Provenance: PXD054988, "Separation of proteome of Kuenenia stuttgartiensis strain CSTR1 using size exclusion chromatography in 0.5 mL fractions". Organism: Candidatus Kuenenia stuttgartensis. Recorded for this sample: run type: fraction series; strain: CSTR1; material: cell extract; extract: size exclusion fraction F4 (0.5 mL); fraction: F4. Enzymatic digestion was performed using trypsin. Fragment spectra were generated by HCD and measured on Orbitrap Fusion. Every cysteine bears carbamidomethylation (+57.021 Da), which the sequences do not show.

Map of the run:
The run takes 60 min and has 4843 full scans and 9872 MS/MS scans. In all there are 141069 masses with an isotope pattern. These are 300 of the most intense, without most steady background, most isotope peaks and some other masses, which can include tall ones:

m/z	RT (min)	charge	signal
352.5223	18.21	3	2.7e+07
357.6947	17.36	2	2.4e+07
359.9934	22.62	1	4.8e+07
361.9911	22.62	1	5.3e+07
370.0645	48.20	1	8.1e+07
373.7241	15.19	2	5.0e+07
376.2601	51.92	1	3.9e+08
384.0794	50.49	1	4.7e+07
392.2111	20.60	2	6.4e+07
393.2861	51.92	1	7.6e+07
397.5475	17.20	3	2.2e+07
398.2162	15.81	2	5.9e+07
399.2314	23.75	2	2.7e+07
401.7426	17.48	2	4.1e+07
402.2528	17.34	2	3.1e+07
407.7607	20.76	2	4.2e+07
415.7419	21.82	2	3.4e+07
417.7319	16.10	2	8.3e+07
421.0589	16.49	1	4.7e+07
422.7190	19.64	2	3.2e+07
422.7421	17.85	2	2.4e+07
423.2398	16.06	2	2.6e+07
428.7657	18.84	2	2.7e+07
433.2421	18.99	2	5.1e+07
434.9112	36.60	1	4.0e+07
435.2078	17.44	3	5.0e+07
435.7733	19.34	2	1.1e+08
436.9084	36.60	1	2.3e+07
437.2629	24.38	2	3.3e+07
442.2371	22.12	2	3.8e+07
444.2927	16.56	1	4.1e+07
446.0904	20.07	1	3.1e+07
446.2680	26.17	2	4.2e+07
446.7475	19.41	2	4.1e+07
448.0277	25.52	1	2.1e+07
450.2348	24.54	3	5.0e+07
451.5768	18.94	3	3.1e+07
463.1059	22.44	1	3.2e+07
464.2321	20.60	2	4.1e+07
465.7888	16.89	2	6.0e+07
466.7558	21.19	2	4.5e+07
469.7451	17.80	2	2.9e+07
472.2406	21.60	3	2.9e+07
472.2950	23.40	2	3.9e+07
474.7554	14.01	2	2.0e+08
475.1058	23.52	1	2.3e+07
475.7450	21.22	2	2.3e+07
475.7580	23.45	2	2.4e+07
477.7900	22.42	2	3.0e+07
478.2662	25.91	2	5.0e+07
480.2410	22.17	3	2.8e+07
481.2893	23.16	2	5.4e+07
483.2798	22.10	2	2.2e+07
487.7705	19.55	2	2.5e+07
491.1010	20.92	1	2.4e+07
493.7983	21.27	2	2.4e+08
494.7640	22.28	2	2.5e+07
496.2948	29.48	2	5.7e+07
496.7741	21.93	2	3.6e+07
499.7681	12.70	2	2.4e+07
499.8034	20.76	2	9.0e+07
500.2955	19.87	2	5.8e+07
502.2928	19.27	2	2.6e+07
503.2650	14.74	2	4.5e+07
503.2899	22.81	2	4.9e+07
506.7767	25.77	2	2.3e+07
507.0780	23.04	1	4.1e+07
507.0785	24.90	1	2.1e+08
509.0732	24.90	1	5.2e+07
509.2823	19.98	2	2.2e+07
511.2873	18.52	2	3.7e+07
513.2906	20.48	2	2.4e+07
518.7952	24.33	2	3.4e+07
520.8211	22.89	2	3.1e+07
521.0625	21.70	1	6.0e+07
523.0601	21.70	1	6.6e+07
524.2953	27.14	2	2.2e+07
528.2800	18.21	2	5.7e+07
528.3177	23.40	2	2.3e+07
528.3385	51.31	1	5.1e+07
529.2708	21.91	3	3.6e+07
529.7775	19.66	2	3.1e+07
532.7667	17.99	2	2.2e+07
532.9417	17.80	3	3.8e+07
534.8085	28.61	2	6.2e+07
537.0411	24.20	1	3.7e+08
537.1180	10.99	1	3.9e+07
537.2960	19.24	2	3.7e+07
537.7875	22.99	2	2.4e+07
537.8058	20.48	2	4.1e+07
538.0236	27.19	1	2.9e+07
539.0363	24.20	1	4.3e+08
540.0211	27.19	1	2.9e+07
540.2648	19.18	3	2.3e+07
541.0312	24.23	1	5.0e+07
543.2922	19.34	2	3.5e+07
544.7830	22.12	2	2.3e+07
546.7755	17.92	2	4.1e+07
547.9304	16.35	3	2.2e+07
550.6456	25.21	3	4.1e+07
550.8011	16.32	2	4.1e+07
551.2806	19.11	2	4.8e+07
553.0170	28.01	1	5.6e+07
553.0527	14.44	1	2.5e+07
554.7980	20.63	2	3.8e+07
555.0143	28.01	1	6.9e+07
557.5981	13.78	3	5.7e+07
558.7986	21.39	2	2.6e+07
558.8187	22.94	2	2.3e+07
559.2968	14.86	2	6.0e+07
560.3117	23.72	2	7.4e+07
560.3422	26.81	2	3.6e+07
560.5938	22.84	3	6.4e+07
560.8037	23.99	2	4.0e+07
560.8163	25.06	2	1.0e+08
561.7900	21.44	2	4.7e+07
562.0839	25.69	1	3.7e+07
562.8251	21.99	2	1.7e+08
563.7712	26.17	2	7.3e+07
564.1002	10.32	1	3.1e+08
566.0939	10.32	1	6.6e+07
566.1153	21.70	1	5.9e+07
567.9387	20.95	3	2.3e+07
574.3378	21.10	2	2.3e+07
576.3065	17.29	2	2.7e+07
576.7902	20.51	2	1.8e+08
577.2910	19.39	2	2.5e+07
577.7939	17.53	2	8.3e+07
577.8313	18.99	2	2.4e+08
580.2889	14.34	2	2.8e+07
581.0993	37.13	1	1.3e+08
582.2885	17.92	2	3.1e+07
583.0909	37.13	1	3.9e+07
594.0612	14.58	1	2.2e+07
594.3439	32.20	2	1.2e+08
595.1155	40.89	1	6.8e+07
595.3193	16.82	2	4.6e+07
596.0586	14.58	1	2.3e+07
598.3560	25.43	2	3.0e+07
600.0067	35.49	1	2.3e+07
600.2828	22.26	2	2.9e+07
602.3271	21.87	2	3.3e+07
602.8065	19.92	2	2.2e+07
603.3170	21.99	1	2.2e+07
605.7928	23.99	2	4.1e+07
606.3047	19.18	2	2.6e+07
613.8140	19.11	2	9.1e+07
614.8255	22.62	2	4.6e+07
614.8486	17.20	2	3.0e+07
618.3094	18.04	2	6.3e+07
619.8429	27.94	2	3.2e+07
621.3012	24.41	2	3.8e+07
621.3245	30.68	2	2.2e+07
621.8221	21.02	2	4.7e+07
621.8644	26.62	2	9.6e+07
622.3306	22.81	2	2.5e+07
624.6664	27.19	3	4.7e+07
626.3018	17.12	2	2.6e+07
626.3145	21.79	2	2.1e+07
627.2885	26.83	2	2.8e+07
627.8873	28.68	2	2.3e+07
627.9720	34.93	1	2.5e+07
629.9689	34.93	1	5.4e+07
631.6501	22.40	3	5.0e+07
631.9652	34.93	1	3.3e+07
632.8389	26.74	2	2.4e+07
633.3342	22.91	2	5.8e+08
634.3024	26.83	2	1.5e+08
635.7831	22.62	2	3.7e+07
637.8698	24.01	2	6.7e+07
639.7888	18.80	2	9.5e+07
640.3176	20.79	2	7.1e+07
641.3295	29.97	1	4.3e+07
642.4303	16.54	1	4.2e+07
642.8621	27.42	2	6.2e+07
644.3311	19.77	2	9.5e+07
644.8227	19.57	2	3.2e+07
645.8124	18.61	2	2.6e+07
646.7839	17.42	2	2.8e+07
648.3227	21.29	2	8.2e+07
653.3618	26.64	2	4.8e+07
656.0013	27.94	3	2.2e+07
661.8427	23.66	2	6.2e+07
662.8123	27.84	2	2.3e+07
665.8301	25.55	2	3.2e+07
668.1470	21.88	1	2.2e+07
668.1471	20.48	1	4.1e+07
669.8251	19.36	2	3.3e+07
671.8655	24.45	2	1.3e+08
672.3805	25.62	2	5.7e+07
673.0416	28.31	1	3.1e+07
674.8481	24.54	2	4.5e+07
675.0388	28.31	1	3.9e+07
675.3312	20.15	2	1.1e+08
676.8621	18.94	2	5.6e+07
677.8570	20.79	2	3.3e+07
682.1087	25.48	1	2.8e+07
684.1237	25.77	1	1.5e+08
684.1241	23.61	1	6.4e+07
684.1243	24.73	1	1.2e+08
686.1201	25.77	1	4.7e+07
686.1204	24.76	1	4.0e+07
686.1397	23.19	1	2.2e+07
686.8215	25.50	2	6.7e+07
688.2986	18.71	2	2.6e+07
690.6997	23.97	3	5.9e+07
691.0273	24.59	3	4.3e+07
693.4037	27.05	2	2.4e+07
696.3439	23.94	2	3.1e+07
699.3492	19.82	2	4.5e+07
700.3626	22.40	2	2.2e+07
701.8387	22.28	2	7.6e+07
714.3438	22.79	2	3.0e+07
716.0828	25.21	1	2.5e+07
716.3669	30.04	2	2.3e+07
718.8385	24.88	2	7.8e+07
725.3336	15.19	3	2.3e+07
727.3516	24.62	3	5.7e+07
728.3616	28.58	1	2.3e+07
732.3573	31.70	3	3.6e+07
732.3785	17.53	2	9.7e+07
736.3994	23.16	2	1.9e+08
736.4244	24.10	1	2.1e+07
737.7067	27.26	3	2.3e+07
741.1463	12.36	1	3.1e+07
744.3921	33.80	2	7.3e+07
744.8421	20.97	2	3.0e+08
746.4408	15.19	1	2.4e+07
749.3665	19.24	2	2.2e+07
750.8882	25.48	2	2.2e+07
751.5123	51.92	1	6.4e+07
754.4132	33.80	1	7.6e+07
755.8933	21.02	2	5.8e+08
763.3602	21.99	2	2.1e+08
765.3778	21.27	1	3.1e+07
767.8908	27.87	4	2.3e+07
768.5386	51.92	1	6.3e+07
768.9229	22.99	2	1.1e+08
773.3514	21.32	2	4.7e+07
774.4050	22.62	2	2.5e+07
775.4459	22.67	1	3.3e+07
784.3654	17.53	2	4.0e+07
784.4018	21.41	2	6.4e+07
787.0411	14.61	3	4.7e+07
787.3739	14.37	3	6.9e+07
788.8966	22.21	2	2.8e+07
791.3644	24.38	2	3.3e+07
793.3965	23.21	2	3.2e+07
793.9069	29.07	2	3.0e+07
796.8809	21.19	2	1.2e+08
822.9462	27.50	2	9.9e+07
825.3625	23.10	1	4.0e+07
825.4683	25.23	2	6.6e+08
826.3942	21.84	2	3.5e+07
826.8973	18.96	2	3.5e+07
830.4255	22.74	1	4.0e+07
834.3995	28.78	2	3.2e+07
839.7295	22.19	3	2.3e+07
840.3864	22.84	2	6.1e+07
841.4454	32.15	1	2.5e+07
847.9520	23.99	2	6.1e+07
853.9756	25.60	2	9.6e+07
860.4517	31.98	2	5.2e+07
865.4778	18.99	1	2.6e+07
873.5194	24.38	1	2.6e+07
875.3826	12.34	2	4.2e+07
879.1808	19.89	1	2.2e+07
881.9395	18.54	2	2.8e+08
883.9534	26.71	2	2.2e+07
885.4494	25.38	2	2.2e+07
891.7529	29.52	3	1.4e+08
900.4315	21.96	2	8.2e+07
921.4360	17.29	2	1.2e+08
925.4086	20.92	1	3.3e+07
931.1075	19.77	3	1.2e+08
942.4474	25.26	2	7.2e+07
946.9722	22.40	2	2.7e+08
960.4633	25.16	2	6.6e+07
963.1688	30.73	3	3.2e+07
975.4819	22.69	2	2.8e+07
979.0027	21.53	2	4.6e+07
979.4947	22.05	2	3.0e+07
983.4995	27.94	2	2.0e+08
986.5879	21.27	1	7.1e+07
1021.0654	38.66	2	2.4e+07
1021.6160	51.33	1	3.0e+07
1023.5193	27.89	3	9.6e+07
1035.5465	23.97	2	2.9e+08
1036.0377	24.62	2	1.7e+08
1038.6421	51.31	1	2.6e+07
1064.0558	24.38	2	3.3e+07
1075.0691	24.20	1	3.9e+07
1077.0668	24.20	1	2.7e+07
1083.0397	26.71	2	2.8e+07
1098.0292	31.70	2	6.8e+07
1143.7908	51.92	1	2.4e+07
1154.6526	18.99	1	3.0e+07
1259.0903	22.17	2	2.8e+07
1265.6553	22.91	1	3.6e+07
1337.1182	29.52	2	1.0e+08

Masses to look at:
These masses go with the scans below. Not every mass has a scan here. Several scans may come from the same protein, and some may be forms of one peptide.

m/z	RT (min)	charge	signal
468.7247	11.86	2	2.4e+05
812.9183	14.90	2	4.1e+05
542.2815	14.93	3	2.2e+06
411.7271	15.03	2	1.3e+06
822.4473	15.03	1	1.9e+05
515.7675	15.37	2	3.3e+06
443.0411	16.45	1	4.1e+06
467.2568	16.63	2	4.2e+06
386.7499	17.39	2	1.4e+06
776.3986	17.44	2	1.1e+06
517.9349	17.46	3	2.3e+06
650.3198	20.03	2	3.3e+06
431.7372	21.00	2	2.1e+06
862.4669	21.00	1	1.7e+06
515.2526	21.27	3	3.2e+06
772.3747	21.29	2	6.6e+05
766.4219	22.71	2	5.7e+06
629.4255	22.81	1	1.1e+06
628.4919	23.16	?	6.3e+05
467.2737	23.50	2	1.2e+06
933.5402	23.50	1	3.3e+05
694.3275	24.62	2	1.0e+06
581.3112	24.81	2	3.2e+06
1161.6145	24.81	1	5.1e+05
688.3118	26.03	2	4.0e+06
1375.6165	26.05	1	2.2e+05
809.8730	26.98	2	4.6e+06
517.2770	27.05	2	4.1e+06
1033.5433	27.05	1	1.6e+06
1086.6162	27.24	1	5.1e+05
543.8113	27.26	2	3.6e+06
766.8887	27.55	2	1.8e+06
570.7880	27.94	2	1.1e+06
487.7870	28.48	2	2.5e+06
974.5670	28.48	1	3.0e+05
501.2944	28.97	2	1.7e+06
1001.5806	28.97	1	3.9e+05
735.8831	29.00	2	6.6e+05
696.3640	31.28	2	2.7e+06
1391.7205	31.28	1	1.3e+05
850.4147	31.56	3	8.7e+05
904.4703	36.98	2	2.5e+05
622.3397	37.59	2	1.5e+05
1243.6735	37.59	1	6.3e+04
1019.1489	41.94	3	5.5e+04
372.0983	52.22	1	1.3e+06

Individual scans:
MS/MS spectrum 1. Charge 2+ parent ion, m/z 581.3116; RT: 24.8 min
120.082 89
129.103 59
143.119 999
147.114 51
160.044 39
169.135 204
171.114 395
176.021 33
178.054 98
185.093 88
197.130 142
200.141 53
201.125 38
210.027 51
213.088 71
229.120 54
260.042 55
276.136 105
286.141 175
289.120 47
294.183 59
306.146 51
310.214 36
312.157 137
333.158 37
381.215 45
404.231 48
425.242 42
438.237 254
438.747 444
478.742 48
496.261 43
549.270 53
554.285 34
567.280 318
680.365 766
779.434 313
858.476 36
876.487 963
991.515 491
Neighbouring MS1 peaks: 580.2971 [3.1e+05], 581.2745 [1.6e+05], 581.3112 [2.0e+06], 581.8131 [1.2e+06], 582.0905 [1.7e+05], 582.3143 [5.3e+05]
Interpreted peaks:
147.114: y1
294.183: y2
381.215: y3
438.237: y4
567.280: y5
680.365: y6
779.434: y7
876.487: y8
438.747: y8^2
991.515: y9
496.261: y9^2
171.114: b2
286.141: b3
129.103: y1-18
549.270: y5-18
858.476: y8-18
143.119: a2
169.135: int(PV-28)
185.093: int(DP-28)
197.130: int(PV)
201.125: int(ID-28)
213.088: int(DP)
229.120: int(ID)
310.214: int(PVL)
312.157: int(DPV)
425.242: int(IDPV)
120.082: immonium F
Rank 1: GIDPVLEGSFK
Est. probability: 99%

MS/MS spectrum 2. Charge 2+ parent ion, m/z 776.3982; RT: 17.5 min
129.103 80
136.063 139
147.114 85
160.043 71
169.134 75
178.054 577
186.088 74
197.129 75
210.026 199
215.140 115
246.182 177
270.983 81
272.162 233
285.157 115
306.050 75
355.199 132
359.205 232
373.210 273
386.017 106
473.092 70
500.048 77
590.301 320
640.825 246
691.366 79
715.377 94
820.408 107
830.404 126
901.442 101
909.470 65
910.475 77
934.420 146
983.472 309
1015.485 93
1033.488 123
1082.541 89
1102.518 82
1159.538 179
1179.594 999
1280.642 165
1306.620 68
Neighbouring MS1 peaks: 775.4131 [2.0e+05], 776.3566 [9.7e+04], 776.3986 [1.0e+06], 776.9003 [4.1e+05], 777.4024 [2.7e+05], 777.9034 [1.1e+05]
Interpreted peaks:
147.114: y1
246.182: y2
691.366: y6
820.408: y7
983.472: y8
1082.541: y9
1179.594: y10
590.301: y10^2
1280.642: y11
640.825: y11^2
272.162: b3
373.210: b4
1306.620: b12
129.103: y1-18
355.199: b4-18
169.134: int(PV-28)
197.129: int(PV)
215.140: int(IT)
Rank 1: TGITPVYESKDDVK
Est. probability: 99%

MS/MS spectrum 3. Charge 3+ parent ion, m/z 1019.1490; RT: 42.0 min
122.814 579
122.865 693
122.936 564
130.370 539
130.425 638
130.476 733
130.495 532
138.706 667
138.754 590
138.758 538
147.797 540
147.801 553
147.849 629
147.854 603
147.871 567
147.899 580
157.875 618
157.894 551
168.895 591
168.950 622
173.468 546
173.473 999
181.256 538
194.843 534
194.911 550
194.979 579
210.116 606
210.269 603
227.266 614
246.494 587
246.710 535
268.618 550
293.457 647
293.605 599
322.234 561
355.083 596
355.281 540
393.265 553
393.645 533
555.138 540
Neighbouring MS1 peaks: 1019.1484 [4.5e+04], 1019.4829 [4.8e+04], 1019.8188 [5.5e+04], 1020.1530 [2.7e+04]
Interpreted peaks: no assignments
Rank 1: no reliable match

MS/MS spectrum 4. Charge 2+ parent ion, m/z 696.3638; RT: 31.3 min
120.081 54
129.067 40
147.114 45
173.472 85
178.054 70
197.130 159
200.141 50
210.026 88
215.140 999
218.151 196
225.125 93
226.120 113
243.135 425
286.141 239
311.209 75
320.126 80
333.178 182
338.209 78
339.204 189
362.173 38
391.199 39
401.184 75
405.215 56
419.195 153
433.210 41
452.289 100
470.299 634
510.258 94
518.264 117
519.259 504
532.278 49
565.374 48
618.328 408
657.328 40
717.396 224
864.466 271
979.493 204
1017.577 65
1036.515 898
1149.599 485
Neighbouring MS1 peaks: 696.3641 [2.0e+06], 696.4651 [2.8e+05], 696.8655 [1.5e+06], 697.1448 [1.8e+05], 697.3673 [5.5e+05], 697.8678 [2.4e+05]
Interpreted peaks:
147.114: y1
218.151: y2
333.178: y3
519.259: y4
618.328: y5
717.396: y6
864.466: y7
979.493: y8
1036.515: y9
1149.599: y10
243.135: b2
200.141: y2-18
225.125: b2-18
338.209: b3-18
510.258: b5-18
657.328: b6-18
215.140: a2
286.141: int(IGD)
320.126: int(GDF)
362.173: int(DFV)
401.184: int(VWD)
419.195: int(GDFV)
433.210: int(IGDF)
120.081: immonium F
Rank 1: EIIGDFVVWDAK
Est. probability: 99%

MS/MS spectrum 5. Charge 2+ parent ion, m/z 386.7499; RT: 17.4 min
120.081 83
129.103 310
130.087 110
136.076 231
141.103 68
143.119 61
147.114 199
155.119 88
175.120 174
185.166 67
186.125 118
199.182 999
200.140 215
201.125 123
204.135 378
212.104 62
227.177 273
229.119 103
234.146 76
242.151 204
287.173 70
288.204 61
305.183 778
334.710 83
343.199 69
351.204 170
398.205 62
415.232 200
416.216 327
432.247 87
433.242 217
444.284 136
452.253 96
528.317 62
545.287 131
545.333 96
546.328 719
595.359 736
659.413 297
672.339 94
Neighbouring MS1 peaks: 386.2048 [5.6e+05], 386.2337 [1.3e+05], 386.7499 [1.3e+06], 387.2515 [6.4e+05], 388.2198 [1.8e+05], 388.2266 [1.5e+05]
Interpreted peaks:
147.114: y1
204.135: y2
305.183: y3
433.242: y4
546.328: y5
659.413: y6
227.177: b2
129.103: y1-18
130.087: y1-17
186.125: y2-18
287.173: y3-18
415.232: y4-18
416.216: y4-17
528.317: y5-18
199.182: a2
242.151: int(IQ)
343.199: int(IQT)
Rank 1: LLIQTGK
Est. probability: 95%

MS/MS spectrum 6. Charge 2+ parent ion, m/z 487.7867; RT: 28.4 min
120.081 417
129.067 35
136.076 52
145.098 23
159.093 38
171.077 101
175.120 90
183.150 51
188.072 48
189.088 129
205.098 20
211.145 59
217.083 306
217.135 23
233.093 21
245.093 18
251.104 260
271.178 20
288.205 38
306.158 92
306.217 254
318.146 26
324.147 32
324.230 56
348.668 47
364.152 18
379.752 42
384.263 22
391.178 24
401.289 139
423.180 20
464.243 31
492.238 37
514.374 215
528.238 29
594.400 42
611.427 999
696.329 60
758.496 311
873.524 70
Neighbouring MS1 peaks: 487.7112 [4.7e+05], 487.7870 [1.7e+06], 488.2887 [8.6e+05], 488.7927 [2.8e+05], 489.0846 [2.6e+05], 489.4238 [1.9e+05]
Interpreted peaks:
175.120: y1
288.205: y2
401.289: y3
514.374: y4
611.427: y5
306.217: y5^2
758.496: y6
379.752: y6^2
873.524: y7
217.083: b2
364.152: b3
271.178: y2-17
384.263: y3-17
594.400: y5-17
189.088: a2
183.150: int(PL-28)
211.145: int(PL)
324.230: int(PLL)
120.081: immonium F
Rank 1: TDFPLLIR
Est. probability: 99%

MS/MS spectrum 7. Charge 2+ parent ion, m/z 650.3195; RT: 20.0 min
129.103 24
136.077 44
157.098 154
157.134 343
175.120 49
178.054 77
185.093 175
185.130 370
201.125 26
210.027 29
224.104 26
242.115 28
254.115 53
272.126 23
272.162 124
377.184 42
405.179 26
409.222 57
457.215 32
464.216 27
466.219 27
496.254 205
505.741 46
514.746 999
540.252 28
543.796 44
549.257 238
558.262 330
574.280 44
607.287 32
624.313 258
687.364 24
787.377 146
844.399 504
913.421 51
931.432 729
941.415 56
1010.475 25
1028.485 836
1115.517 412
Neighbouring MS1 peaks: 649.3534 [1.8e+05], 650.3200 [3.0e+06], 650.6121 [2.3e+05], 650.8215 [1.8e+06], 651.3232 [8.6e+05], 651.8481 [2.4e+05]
Interpreted peaks:
175.120: y1
409.222: y3
496.254: y4
624.313: y5
787.377: y6
844.399: y7
931.432: y8
466.219: y8^2
1028.485: y9
514.746: y9^2
1115.517: y10
558.262: y10^2
185.130: b2
272.162: b3
607.287: y5-17
913.421: y8-18
457.215: y8-18^2
1010.475: y9-18
505.741: y9-18^2
549.257: y10-18^2
157.134: a2
157.098: int(SP-28)
185.093: int(SP)
201.125: int(LS)
224.104: int(PSG-18)
242.115: int(PSG)
254.115: int(SPS-18)
272.126: int(SPS)
405.179: int(PSGY)
136.077: immonium Y
Rank 1: ALSPSGYQSSFR
Est. probability: 99%

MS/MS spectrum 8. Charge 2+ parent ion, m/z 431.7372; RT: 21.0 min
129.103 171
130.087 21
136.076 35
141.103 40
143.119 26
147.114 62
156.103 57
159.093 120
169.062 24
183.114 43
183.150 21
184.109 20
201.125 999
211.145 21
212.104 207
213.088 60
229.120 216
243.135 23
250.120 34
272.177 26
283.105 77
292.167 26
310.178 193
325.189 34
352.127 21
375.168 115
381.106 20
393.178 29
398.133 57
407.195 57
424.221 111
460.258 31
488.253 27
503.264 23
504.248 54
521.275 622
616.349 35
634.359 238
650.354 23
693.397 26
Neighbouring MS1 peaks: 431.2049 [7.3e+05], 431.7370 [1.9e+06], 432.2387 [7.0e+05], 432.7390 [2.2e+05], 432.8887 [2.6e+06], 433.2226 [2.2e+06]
Interpreted peaks:
147.114: y1
310.178: y2
424.221: y3
521.275: y4
634.359: y5
229.120: b2
129.103: y1-18
130.087: y1-17
292.167: y2-18
407.195: y3-17
503.264: y4-18
504.248: y4-17
201.125: a2
183.150: int(IP-28)
184.109: int(PN-28)
211.145: int(IP)
212.104: int(PN)
325.189: int(IPN)
375.168: int(PNY)
488.253: int(IPNY)
136.076: immonium Y
Rank 1: DIIPNYK
Est. probability: 90%

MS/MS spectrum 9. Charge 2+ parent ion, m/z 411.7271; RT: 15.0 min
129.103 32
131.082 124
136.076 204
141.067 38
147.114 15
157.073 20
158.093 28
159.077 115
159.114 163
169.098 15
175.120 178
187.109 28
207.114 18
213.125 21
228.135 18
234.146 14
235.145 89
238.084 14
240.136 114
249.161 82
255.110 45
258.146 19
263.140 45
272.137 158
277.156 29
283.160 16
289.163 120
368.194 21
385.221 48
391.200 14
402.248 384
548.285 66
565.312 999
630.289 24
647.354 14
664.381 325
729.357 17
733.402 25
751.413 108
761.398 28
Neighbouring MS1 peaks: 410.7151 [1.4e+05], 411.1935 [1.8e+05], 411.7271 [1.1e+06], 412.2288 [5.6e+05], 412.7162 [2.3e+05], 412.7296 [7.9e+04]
Interpreted peaks:
175.120: y1
289.163: y2
402.248: y3
565.312: y4
283.160: y4^2
664.381: y5
751.413: y6
159.077: b2
258.146: b3
158.093: y1-17
272.137: y2-17
385.221: y3-17
548.285: y4-17
647.354: y5-17
733.402: y6-18
141.067: b2-18
240.136: b3-18
131.082: a2
159.114: int(SV-28)
169.098: int(SV-18)
187.109: int(SV)
228.135: int(IN)
235.145: int(VY-28)
249.161: int(YI-28)
263.140: int(VY)
277.156: int(YI)
391.200: int(YIN)
136.076: immonium Y
Rank 1: ASVYINR
Est. probability: 98%

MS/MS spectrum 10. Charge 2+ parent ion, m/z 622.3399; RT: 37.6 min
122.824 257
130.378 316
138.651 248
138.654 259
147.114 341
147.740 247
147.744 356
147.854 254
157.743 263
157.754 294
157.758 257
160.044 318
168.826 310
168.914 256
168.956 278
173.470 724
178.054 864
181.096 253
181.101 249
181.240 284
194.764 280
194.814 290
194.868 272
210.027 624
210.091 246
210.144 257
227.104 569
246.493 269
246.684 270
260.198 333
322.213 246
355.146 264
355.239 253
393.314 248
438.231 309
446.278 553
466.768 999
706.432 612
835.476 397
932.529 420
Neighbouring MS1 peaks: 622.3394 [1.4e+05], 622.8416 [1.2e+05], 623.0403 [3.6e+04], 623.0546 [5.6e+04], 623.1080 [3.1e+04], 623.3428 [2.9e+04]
Interpreted peaks:
147.114: y1
260.198: y2
446.278: y3
706.432: y5
835.476: y6
932.529: y7
466.768: y7^2
Rank 1: [-17.0265]-QLSPEFIWLK
Est. probability: 99%

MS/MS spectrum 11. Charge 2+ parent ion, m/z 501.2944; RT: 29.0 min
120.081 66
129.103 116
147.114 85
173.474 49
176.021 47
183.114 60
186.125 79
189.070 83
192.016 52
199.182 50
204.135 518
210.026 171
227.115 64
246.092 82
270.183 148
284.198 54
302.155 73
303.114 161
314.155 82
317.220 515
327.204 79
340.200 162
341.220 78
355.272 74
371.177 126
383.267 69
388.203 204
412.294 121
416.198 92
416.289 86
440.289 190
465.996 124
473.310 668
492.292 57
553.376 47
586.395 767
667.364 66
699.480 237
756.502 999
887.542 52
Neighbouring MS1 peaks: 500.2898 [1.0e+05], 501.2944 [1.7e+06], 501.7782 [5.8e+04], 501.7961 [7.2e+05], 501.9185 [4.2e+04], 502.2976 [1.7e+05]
Interpreted peaks:
147.114: y1
204.135: y2
317.220: y3
416.289: y4
473.310: y5
586.395: y6
699.480: y7
756.502: y8
887.542: y9
246.092: b3
303.114: b4
416.198: b5
129.103: y1-18
186.125: y2-18
667.364: b8-18
388.203: a5
492.292: p-18^2
189.070: int(GM)
270.183: int(LGV)
284.198: int(GLL)
302.155: int(MGL)
327.204: int(GVIG)
341.220: int(GLLG)
383.267: int(LLGV)
Rank 1: GGMGLLGVIGK
Est. probability: 99%

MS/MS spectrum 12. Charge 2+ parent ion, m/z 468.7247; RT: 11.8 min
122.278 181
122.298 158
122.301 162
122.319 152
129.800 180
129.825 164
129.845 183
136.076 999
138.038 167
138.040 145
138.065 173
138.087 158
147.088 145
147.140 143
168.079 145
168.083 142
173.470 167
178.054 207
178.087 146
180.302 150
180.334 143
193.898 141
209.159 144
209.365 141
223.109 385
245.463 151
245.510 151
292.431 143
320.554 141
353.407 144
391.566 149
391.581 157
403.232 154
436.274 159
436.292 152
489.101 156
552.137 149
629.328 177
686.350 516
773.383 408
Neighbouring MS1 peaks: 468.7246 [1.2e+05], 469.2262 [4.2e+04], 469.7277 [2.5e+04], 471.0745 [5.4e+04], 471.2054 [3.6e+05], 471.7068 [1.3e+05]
Interpreted peaks:
403.232: y4
629.328: y6
686.350: y7
773.383: y8
223.109: a2
136.076: immonium Y
Rank 1: YSGPEGAQK
Est. probability: 98%

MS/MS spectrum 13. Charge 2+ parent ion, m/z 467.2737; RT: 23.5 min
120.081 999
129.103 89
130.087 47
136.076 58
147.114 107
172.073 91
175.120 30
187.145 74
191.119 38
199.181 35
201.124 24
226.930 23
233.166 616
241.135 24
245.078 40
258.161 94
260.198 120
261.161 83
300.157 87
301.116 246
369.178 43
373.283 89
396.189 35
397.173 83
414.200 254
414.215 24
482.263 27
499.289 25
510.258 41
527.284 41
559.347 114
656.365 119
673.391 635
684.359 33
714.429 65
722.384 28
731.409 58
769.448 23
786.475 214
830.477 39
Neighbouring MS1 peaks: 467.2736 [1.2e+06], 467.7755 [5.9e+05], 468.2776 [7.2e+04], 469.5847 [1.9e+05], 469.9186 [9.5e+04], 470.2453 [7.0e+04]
Interpreted peaks:
147.114: y1
260.198: y2
373.283: y3
559.347: y5
673.391: y6
786.475: y7
261.161: b2
129.103: y1-18
130.087: y1-17
656.365: y6-17
769.448: y7-17
414.215: b4-18
233.166: a2
172.073: int(NG)
300.157: int(GEL)
301.116: int(NGE)
414.200: int(LNGE)
120.081: immonium F
Rank 1: FLNGELIK
Est. probability: 99%

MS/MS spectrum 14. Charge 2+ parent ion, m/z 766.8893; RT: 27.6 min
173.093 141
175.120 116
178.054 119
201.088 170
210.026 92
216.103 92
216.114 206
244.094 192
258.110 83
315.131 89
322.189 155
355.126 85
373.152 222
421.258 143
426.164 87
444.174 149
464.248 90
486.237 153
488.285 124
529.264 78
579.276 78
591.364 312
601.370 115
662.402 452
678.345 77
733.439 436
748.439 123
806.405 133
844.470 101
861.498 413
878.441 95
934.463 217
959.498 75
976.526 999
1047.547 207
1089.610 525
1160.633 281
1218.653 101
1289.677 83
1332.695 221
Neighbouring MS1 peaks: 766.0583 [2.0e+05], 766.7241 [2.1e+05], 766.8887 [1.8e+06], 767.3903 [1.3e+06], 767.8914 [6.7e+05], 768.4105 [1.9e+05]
Interpreted peaks:
175.120: y1
322.189: y2
421.258: y3
591.364: y5
662.402: y6
733.439: y7
861.498: y8
976.526: y9
1089.610: y10
1218.653: y11
1332.695: y13
201.088: b2
258.110: b3
315.131: b4
444.174: b5
844.470: y8-17
959.498: y9-17
426.164: b5-18
173.093: a2
244.094: int(DQ)
Rank 1: AEGGEIDQAAGLVFR
Est. probability: 99%

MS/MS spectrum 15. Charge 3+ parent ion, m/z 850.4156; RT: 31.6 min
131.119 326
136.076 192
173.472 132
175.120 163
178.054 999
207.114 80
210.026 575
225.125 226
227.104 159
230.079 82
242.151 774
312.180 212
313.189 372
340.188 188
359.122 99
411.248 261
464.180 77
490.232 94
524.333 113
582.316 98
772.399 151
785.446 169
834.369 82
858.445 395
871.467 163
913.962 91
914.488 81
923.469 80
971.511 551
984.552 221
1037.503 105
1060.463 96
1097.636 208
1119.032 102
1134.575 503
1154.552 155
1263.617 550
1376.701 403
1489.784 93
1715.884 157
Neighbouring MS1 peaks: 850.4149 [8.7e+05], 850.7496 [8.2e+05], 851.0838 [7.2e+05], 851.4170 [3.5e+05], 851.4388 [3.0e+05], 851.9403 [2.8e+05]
Interpreted peaks:
175.120: y1
312.180: y2
411.248: y3
524.333: y4
785.446: y6
914.488: y7
971.511: y8
1134.575: y9
1263.617: y10
1376.701: y11
1489.784: y12
1715.884: y14
858.445: y14^2
1037.503: y17^2
1119.032: y18^2
1154.552: y19^2
242.151: b2
313.189: b3
834.369: b7
1060.463: b9
913.962: y15-18^2
225.125: b2-17
227.104: int(EP)
230.079: int(ND)
340.188: int(PEI)
359.122: int(NDE)
464.180: int(AYND)
582.316: int(PEIIE)
136.076: immonium Y
Rank 1: LQAYNDEPEIIEYGENFIVHR
Est. probability: 99%

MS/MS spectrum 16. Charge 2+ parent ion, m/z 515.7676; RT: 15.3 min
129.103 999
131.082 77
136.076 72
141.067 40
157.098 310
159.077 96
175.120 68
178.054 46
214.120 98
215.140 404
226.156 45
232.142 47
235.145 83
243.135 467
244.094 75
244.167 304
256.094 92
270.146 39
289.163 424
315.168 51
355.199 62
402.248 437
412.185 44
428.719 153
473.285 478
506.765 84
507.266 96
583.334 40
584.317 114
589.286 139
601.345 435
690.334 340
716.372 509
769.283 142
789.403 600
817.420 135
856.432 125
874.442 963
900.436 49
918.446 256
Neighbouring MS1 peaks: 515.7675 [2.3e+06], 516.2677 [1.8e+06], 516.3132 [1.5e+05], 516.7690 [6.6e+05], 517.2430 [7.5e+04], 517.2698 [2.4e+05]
Interpreted peaks:
175.120: y1
232.142: y2
289.163: y3
402.248: y4
473.285: y5
601.345: y6
716.372: y7
817.420: y8
874.442: y9
157.098: b2
214.120: b3
315.168: b4
584.317: y6-17
428.719: y9-18^2
412.185: b5-18
129.103: a2
506.765: p-18^2
131.082: int(GT-28)
141.067: int(GT-18)
159.077: int(GT)
244.094: int(DQ)
507.266: p-18^2 isotope
Rank 1: GVGTDQALGGR
Est. probability: 99%

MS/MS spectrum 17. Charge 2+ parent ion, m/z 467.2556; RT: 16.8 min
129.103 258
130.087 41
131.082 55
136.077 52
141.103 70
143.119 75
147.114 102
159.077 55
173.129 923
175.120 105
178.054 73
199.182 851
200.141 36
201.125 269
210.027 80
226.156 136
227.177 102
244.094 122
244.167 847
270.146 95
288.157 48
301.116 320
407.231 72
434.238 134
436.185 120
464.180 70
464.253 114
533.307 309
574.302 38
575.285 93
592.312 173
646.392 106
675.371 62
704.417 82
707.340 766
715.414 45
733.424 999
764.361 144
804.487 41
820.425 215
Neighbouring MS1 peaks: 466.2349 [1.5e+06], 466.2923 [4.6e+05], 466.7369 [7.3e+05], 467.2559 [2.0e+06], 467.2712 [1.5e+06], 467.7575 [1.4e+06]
Interpreted peaks:
147.114: y1
244.167: y2
407.231: y3
464.253: y4
592.312: y5
707.340: y6
820.425: y7
227.177: b2
129.103: y1-18
130.087: y1-17
226.156: y2-18
575.285: y5-17
199.182: a2
244.094: int(DQ)
301.116: int(DQG)
464.180: int(DQGY)
136.077: immonium Y
Rank 1: LIDQGYPK
Est. probability: 99%

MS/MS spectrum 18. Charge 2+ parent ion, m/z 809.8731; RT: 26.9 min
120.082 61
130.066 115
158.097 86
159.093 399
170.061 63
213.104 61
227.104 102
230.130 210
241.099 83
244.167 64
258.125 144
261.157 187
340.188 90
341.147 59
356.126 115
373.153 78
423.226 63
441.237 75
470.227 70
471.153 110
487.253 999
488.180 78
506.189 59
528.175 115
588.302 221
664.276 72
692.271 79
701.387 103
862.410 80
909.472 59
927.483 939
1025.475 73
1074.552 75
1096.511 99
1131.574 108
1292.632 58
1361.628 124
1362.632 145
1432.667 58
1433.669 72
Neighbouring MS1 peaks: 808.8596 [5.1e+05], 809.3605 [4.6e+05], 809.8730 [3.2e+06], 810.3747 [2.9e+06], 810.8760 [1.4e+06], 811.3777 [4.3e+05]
Interpreted peaks:
261.157: y2
487.253: y4
588.302: y5
701.387: y6
927.483: y8
1074.552: y9
1131.574: y10
1361.628: y12
1432.667: y13
258.125: b2
373.153: b3
488.180: b4
692.271: b6
470.227: y4-17
909.472: y8-18
230.130: a2
664.276: a6
227.104: int(PE)
340.188: int(PEL)
341.147: int(PEN)
441.237: int(PELT)
120.082: immonium F
159.093: immonium W
1362.632: y12 isotope
1433.669: y13 isotope
Rank 1: WADDGFPELTPENK
Est. probability: 99%
Probably mixed in: VDIPVAYGPAFEGER, 2+, precursor 810.41. Ions: y8 862.410, y9 1025.475, y10 1096.511, y12 1292.632

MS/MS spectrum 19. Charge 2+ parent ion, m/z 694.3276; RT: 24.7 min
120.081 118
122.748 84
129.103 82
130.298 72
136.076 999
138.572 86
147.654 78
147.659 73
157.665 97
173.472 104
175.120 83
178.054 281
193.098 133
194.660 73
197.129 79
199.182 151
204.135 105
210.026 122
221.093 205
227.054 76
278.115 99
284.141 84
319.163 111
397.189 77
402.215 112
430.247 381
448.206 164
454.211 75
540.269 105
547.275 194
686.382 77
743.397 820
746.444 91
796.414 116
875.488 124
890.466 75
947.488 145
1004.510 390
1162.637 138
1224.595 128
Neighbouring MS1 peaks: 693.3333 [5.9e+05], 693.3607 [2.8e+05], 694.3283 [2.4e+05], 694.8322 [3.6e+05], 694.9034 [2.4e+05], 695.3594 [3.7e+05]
Interpreted peaks:
204.135: y2
319.163: y3
448.206: y4
547.275: y5
743.397: y7
890.466: y8
947.488: y9
1004.510: y10
1224.595: y12
221.093: b2
129.103: y1-18
193.098: a2
197.129: int(PV)
278.115: int(GYG)
540.269: int(PVVED)
120.081: immonium F
136.076: immonium Y
Rank 1: YGYGGFPVVEDGK
Est. probability: 99%

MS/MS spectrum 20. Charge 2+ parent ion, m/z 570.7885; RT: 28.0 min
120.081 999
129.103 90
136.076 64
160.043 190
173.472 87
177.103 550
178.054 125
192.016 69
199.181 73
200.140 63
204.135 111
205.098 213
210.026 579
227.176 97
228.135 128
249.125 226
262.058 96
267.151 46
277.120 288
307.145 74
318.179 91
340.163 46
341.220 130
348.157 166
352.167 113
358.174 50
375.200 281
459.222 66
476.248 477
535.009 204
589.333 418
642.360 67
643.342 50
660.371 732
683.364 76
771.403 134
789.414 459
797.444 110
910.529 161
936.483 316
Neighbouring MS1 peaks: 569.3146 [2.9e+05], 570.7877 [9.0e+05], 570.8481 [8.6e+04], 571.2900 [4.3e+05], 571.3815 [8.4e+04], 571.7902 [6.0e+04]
Interpreted peaks:
204.135: y2
318.179: y3
375.200: y4
476.248: y5
589.333: y6
660.371: y7
789.414: y8
936.483: y9
205.098: b2
352.167: b3
129.103: y1-18
358.174: y4-17
459.222: y5-17
642.360: y7-18
643.342: y7-17
771.403: y8-18
177.103: a2
249.125: int(FE-28)
277.120: int(FE)
348.157: int(FEA)
120.081: immonium F
Rank 1: GFFEALTGNGK
Est. probability: 99%

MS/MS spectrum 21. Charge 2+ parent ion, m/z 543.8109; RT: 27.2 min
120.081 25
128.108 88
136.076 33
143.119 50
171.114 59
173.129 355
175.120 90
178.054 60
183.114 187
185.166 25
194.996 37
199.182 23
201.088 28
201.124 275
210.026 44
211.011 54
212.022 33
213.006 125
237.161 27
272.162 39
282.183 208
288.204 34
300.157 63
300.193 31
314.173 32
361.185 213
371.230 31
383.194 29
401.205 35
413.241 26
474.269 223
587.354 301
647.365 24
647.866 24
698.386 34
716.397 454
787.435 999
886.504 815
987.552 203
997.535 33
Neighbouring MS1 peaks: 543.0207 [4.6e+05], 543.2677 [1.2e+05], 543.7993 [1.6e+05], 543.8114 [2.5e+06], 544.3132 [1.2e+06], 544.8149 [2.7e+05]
Interpreted peaks:
175.120: y1
361.185: y3
474.269: y4
587.354: y5
716.397: y6
787.435: y7
886.504: y8
987.552: y9
201.124: b2
300.193: b3
371.230: b4
698.386: y6-18
183.114: b2-18
282.183: b3-18
173.129: a2
143.119: int(VA-28)
171.114: int(VA)
201.088: int(AE)
272.162: int(TVA)
300.157: int(VAE)
314.173: int(AEI)
401.205: int(TVAE)
413.241: int(VAEI)
Rank 1: VTVAEILGER
Est. probability: 99%

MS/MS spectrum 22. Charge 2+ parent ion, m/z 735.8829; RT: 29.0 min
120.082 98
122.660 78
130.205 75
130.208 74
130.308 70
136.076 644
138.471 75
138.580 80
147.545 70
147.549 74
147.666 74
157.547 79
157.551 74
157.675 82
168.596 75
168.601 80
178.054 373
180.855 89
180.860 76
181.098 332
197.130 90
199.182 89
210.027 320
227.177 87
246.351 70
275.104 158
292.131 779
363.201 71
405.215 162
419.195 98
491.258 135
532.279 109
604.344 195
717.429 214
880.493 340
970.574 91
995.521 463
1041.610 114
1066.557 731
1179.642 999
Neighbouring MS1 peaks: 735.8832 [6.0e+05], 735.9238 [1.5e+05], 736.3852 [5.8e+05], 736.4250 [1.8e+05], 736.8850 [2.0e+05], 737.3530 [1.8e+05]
Interpreted peaks:
363.201: y3
491.258: y4
604.344: y5
717.429: y6
880.493: y7
995.521: y8
1066.557: y9
1179.642: y10
292.131: b2
405.215: b3
275.104: b2-17
199.182: int(LL-28)
227.177: int(LL)
136.076: immonium Y
Rank 1: YQLADYLLQTSR
Est. probability: 99%

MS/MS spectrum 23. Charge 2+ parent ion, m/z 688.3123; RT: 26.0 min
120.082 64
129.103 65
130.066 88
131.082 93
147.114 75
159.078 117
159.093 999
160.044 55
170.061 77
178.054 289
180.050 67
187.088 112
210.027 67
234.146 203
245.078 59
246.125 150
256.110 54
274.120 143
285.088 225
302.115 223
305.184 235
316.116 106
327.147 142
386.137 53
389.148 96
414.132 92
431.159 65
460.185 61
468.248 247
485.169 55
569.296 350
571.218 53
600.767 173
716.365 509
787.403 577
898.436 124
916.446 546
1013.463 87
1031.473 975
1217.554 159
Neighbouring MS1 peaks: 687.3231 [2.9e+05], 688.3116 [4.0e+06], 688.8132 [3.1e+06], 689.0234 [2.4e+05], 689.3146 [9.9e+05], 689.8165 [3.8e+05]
Interpreted peaks:
147.114: y1
234.146: y2
305.184: y3
468.248: y4
569.296: y5
716.365: y6
787.403: y7
916.446: y8
1031.473: y9
1217.554: y10
159.078: b2
460.185: b4
129.103: y1-18
898.436: y8-18
1013.463: y9-18
600.767: y10-17^2
327.147: b3-18
571.218: b5-18
131.082: a2
245.078: int(DE)
246.125: int(SW-28)
256.110: int(SW-18)
274.120: int(SW)
302.115: int(WD)
316.116: int(DEA)
389.148: int(SWD)
431.159: int(WDE)
120.082: immonium F
159.093: immonium W
Rank 1: ASWDEAFTYASK
Est. probability: 99%

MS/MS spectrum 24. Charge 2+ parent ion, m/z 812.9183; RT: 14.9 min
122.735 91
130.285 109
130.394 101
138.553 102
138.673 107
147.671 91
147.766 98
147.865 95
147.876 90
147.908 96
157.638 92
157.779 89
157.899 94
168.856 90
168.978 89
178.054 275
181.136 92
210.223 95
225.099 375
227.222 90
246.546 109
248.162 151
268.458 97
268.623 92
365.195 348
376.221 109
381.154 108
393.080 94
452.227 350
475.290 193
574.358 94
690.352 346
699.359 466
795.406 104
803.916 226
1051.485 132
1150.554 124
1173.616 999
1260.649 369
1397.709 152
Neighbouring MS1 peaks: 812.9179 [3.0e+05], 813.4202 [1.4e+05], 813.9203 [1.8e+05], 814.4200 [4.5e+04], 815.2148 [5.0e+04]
Interpreted peaks:
248.162: y2
376.221: y3
475.290: y4
574.358: y5
1173.616: y11
1260.649: y12
1397.709: y13
699.359: y13^2
365.195: b3
452.227: b4
1051.485: b10
1150.554: b11
690.352: y13-18^2
803.916: p-18^2
225.099: int(HS)
Rank 1: VQHSPSSDNVVVQTK
Est. probability: 99%

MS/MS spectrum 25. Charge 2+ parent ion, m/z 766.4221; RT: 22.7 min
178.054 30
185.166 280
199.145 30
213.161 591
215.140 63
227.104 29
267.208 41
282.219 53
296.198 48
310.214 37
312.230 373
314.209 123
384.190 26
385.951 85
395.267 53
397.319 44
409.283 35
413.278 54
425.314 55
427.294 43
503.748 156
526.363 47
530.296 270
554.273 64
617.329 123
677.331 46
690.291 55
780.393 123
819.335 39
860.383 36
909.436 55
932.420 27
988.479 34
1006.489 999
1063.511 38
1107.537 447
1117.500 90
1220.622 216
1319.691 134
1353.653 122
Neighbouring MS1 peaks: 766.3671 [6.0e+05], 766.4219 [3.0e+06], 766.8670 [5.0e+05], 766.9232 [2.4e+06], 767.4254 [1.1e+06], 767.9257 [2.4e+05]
Interpreted peaks:
530.296: y5
617.329: y6
780.393: y7
909.436: y8
1006.489: y9
503.748: y9^2
1107.537: y10
554.273: y10^2
1220.622: y11
1319.691: y12
213.161: b2
312.230: b3
425.314: b4
526.363: b5
988.479: y9-18
185.166: a2
397.319: a4
199.145: int(VV)
215.140: int(IT)
227.104: int(PE)
296.198: int(VIT-18)
314.209: int(VIT)
384.190: int(PSAQ)
413.278: int(VVIT)
Rank 1: IVVITPEYSPSAQK
Est. probability: 99%

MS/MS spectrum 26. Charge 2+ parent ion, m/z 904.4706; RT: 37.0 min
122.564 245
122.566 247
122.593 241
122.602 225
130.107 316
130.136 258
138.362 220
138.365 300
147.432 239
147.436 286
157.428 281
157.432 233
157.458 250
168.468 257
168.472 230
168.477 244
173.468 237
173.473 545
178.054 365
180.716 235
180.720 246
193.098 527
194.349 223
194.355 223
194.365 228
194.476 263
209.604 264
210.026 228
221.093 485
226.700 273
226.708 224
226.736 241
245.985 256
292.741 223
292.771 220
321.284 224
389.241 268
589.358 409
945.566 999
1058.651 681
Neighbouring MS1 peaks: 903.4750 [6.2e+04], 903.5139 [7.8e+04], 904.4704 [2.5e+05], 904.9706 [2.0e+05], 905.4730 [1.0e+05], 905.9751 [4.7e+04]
Interpreted peaks:
389.241: y3
589.358: y5
945.566: y9
1058.651: y10
221.093: b2
193.098: a2
Rank 1: GYEADDVIGSLVTVLEK
Est. probability: 90%

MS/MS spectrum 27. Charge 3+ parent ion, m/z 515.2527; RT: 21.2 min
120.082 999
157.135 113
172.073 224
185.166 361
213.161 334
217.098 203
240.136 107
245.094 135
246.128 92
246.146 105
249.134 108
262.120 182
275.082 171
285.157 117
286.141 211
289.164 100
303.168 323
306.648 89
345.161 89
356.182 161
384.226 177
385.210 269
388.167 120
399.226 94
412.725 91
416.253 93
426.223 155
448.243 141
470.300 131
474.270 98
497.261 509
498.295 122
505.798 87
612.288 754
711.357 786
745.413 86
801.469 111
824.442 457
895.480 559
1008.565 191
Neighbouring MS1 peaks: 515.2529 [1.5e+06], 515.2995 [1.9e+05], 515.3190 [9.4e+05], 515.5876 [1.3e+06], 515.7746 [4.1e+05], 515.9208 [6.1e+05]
Interpreted peaks:
289.164: y2
426.223: y3
497.261: y4
249.134: y4^2
612.288: y5
306.648: y5^2
711.357: y6
356.182: y6^2
824.442: y7
412.725: y7^2
895.480: y8
448.243: y8^2
1008.565: y9
262.120: b2
245.094: b2-17
185.166: int(IV-28)
213.161: int(IV)
275.082: int(NC)
286.141: int(VDA)
345.161: int(CLA)
388.167: int(NCL)
399.226: int(AIVD)
120.082: immonium F
Rank 1: FNNCLAIVDAHNR
Est. probability: 99%

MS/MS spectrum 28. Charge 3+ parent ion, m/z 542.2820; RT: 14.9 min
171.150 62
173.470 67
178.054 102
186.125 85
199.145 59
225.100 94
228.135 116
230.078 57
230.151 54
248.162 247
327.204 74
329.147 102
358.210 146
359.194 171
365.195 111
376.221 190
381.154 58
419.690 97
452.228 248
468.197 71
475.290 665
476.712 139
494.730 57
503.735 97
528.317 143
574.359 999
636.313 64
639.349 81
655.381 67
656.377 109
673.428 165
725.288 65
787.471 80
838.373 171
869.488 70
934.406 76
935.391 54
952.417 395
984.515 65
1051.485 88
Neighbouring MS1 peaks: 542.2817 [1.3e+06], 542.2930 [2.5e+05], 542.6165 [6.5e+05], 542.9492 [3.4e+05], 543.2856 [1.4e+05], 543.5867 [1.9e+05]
Same neutral mass as scan 24, in a different charge state and at about the same time. Shared peaks include scan 24's b3, b4, b10, y2, y3, y4 and y5.
Interpreted peaks:
248.162: y2
376.221: y3
475.290: y4
574.359: y5
673.428: y6
787.471: y7
228.135: b2
365.195: b3
452.228: b4
636.313: b6
838.373: b8
419.690: b8^2
952.417: b9
476.712: b9^2
1051.485: b10
230.151: y2-18
358.210: y3-18
359.194: y3-17
934.406: b9-18
935.391: b9-17
468.197: b9-17^2
171.150: int(VV-28)
199.145: int(VV)
225.100: int(HS)
230.078: int(DN)
327.204: int(VVQ)
329.147: int(DNV)
Rank 1: VQHSPSSDNVVVQTK
Est. probability: 99%

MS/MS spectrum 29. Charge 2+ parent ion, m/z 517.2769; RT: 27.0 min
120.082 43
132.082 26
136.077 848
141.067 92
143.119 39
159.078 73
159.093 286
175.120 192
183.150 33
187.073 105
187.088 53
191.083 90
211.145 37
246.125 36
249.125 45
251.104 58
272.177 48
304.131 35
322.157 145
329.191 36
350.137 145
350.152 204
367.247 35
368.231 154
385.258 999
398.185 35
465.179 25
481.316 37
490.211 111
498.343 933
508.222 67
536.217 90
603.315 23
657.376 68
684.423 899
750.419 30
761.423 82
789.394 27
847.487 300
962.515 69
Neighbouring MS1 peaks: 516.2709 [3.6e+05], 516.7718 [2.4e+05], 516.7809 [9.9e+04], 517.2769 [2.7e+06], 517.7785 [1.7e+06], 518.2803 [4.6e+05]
Interpreted peaks:
175.120: y1
385.258: y3
498.343: y4
684.423: y5
847.487: y6
962.515: y7
187.073: b2
350.137: b3
536.217: b4
367.247: y3-18
368.231: y3-17
481.316: y4-17
159.078: a2
508.222: a4
183.150: int(IP-28)
211.145: int(IP)
322.157: int(YW-28)
350.152: int(YW)
465.179: int(DYW)
136.077: immonium Y
159.093: immonium W
Rank 1: ADYWIPIR
Est. probability: 99%

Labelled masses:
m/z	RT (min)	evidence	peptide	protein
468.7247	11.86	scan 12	YSGPEGAQK	narG
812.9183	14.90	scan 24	VQHSPSSDNVVVQTK	3-keto-alpha-glucoside-1,2-lyase/3-keto-2-hydroxy-glucal hydratase domain-containing protein (Q1Q3B7)
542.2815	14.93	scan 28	VQHSPSSDNVVVQTK	3-keto-alpha-glucoside-1,2-lyase/3-keto-2-hydroxy-glucal hydratase domain-containing protein (Q1Q3B7)
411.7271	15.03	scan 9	ASVYINR	narG
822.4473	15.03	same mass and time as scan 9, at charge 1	ASVYINR	narG
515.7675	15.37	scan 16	GVGTDQALGGR	narG
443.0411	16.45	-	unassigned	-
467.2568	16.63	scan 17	LIDQGYPK	narG
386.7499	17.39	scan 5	LLIQTGK	narG
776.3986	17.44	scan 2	TGITPVYESKDDVK	narG
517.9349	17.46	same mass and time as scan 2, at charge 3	TGITPVYESKDDVK	narG
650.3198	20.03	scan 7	ALSPSGYQSSFR	narG
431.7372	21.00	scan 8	DIIPNYK	narG
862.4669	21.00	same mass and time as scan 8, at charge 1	DIIPNYK	narG
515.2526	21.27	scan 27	FNNCLAIVDAHNR	narG
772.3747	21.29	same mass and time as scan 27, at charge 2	FNNCLAIVDAHNR	narG
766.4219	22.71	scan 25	IVVITPEYSPSAQK	narG
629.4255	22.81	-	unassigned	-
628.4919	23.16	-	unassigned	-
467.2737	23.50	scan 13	FLNGELIK	narG
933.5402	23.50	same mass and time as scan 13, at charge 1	FLNGELIK	narG
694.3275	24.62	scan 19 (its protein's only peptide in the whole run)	YGYGGFPVVEDGK	Zinc metalloprotease (Q1Q5R0) (rests on one peptide)
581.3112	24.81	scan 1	GIDPVLEGSFK	narG
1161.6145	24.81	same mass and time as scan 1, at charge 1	GIDPVLEGSFK	narG
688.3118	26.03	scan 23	ASWDEAFTYASK	narG
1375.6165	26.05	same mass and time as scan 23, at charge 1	ASWDEAFTYASK	narG
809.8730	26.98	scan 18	WADDGFPELTPENK	narG
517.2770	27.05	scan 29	ADYWIPIR	narG
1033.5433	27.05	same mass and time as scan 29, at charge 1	ADYWIPIR	narG
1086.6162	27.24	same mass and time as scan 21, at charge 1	VTVAEILGER	3-keto-alpha-glucoside-1,2-lyase/3-keto-2-hydroxy-glucal hydratase domain-containing protein (Q1Q3B7)
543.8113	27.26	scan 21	VTVAEILGER	3-keto-alpha-glucoside-1,2-lyase/3-keto-2-hydroxy-glucal hydratase domain-containing protein (Q1Q3B7)
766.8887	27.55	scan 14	AEGGEIDQAAGLVFR	3-keto-alpha-glucoside-1,2-lyase/3-keto-2-hydroxy-glucal hydratase domain-containing protein (Q1Q3B7)
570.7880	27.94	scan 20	GFFEALTGNGK	3-keto-alpha-glucoside-1,2-lyase/3-keto-2-hydroxy-glucal hydratase domain-containing protein (Q1Q3B7)
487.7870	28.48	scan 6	TDFPLLIR	narG
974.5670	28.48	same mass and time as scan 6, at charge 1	TDFPLLIR	narG
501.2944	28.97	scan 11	GGMGLLGVIGK	narG
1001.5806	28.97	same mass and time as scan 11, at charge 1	GGMGLLGVIGK	narG
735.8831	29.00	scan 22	YQLADYLLQTSR	Aminoglycoside phosphotransferase domain-containing protein (Q1Q6Z2)
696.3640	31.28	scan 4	EIIGDFVVWDAK	narG
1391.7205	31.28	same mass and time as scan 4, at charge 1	EIIGDFVVWDAK	narG
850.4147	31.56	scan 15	LQAYNDEPEIIEYGENFIVHR	narG
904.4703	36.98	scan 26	GYEADDVIGSLVTVLEK	polA
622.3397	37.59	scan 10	[-17.0265]-QLSPEFIWLK	Aminoglycoside phosphotransferase domain-containing protein (Q1Q6Z2)
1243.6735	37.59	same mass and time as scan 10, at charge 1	[-17.0265]-QLSPEFIWLK	Aminoglycoside phosphotransferase domain-containing protein (Q1Q6Z2)
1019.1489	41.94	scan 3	unassigned	-
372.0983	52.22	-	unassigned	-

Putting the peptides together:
- Scans 1, 2, 4, 5, 6, 7, 8, 9, 11, 12, 13, 15, 16, 17, 18, 23, 25, 27 and 29: 19 peptides of Nitrite:nitrate oxidoreductase subunit alpha (narG, A0A6G7GLI3, Kuenenia stuttgartiensis). These scans cover residues 143-156, 172-183, 192-208, 226-236, 242-265, 301-307, 330-351, 381-388, 399-405, 426-437, 457-467, 723-736, 766-772, 828-848, 1041-1052 and 1138-1145 of its 1148 residues.
- Scans 10 and 22: 2 peptides of Aminoglycoside phosphotransferase domain-containing protein (KsCSTR_34680, Q1Q6Z2, Kuenenia stuttgartiensis). These scans cover residues 11-20 and 375-386 of its 389 residues.
- Scans 14, 20, 21, 24 and 28: 4 peptides of 3-keto-alpha-glucoside-1,2-lyase/3-keto-2-hydroxy-glucal hydratase domain-containing protein (kuste3741, Q1Q3B7, Kuenenia stuttgartiensis). These scans cover residues 32-41, 57-67, 76-90 and 119-133 of its 232 residues.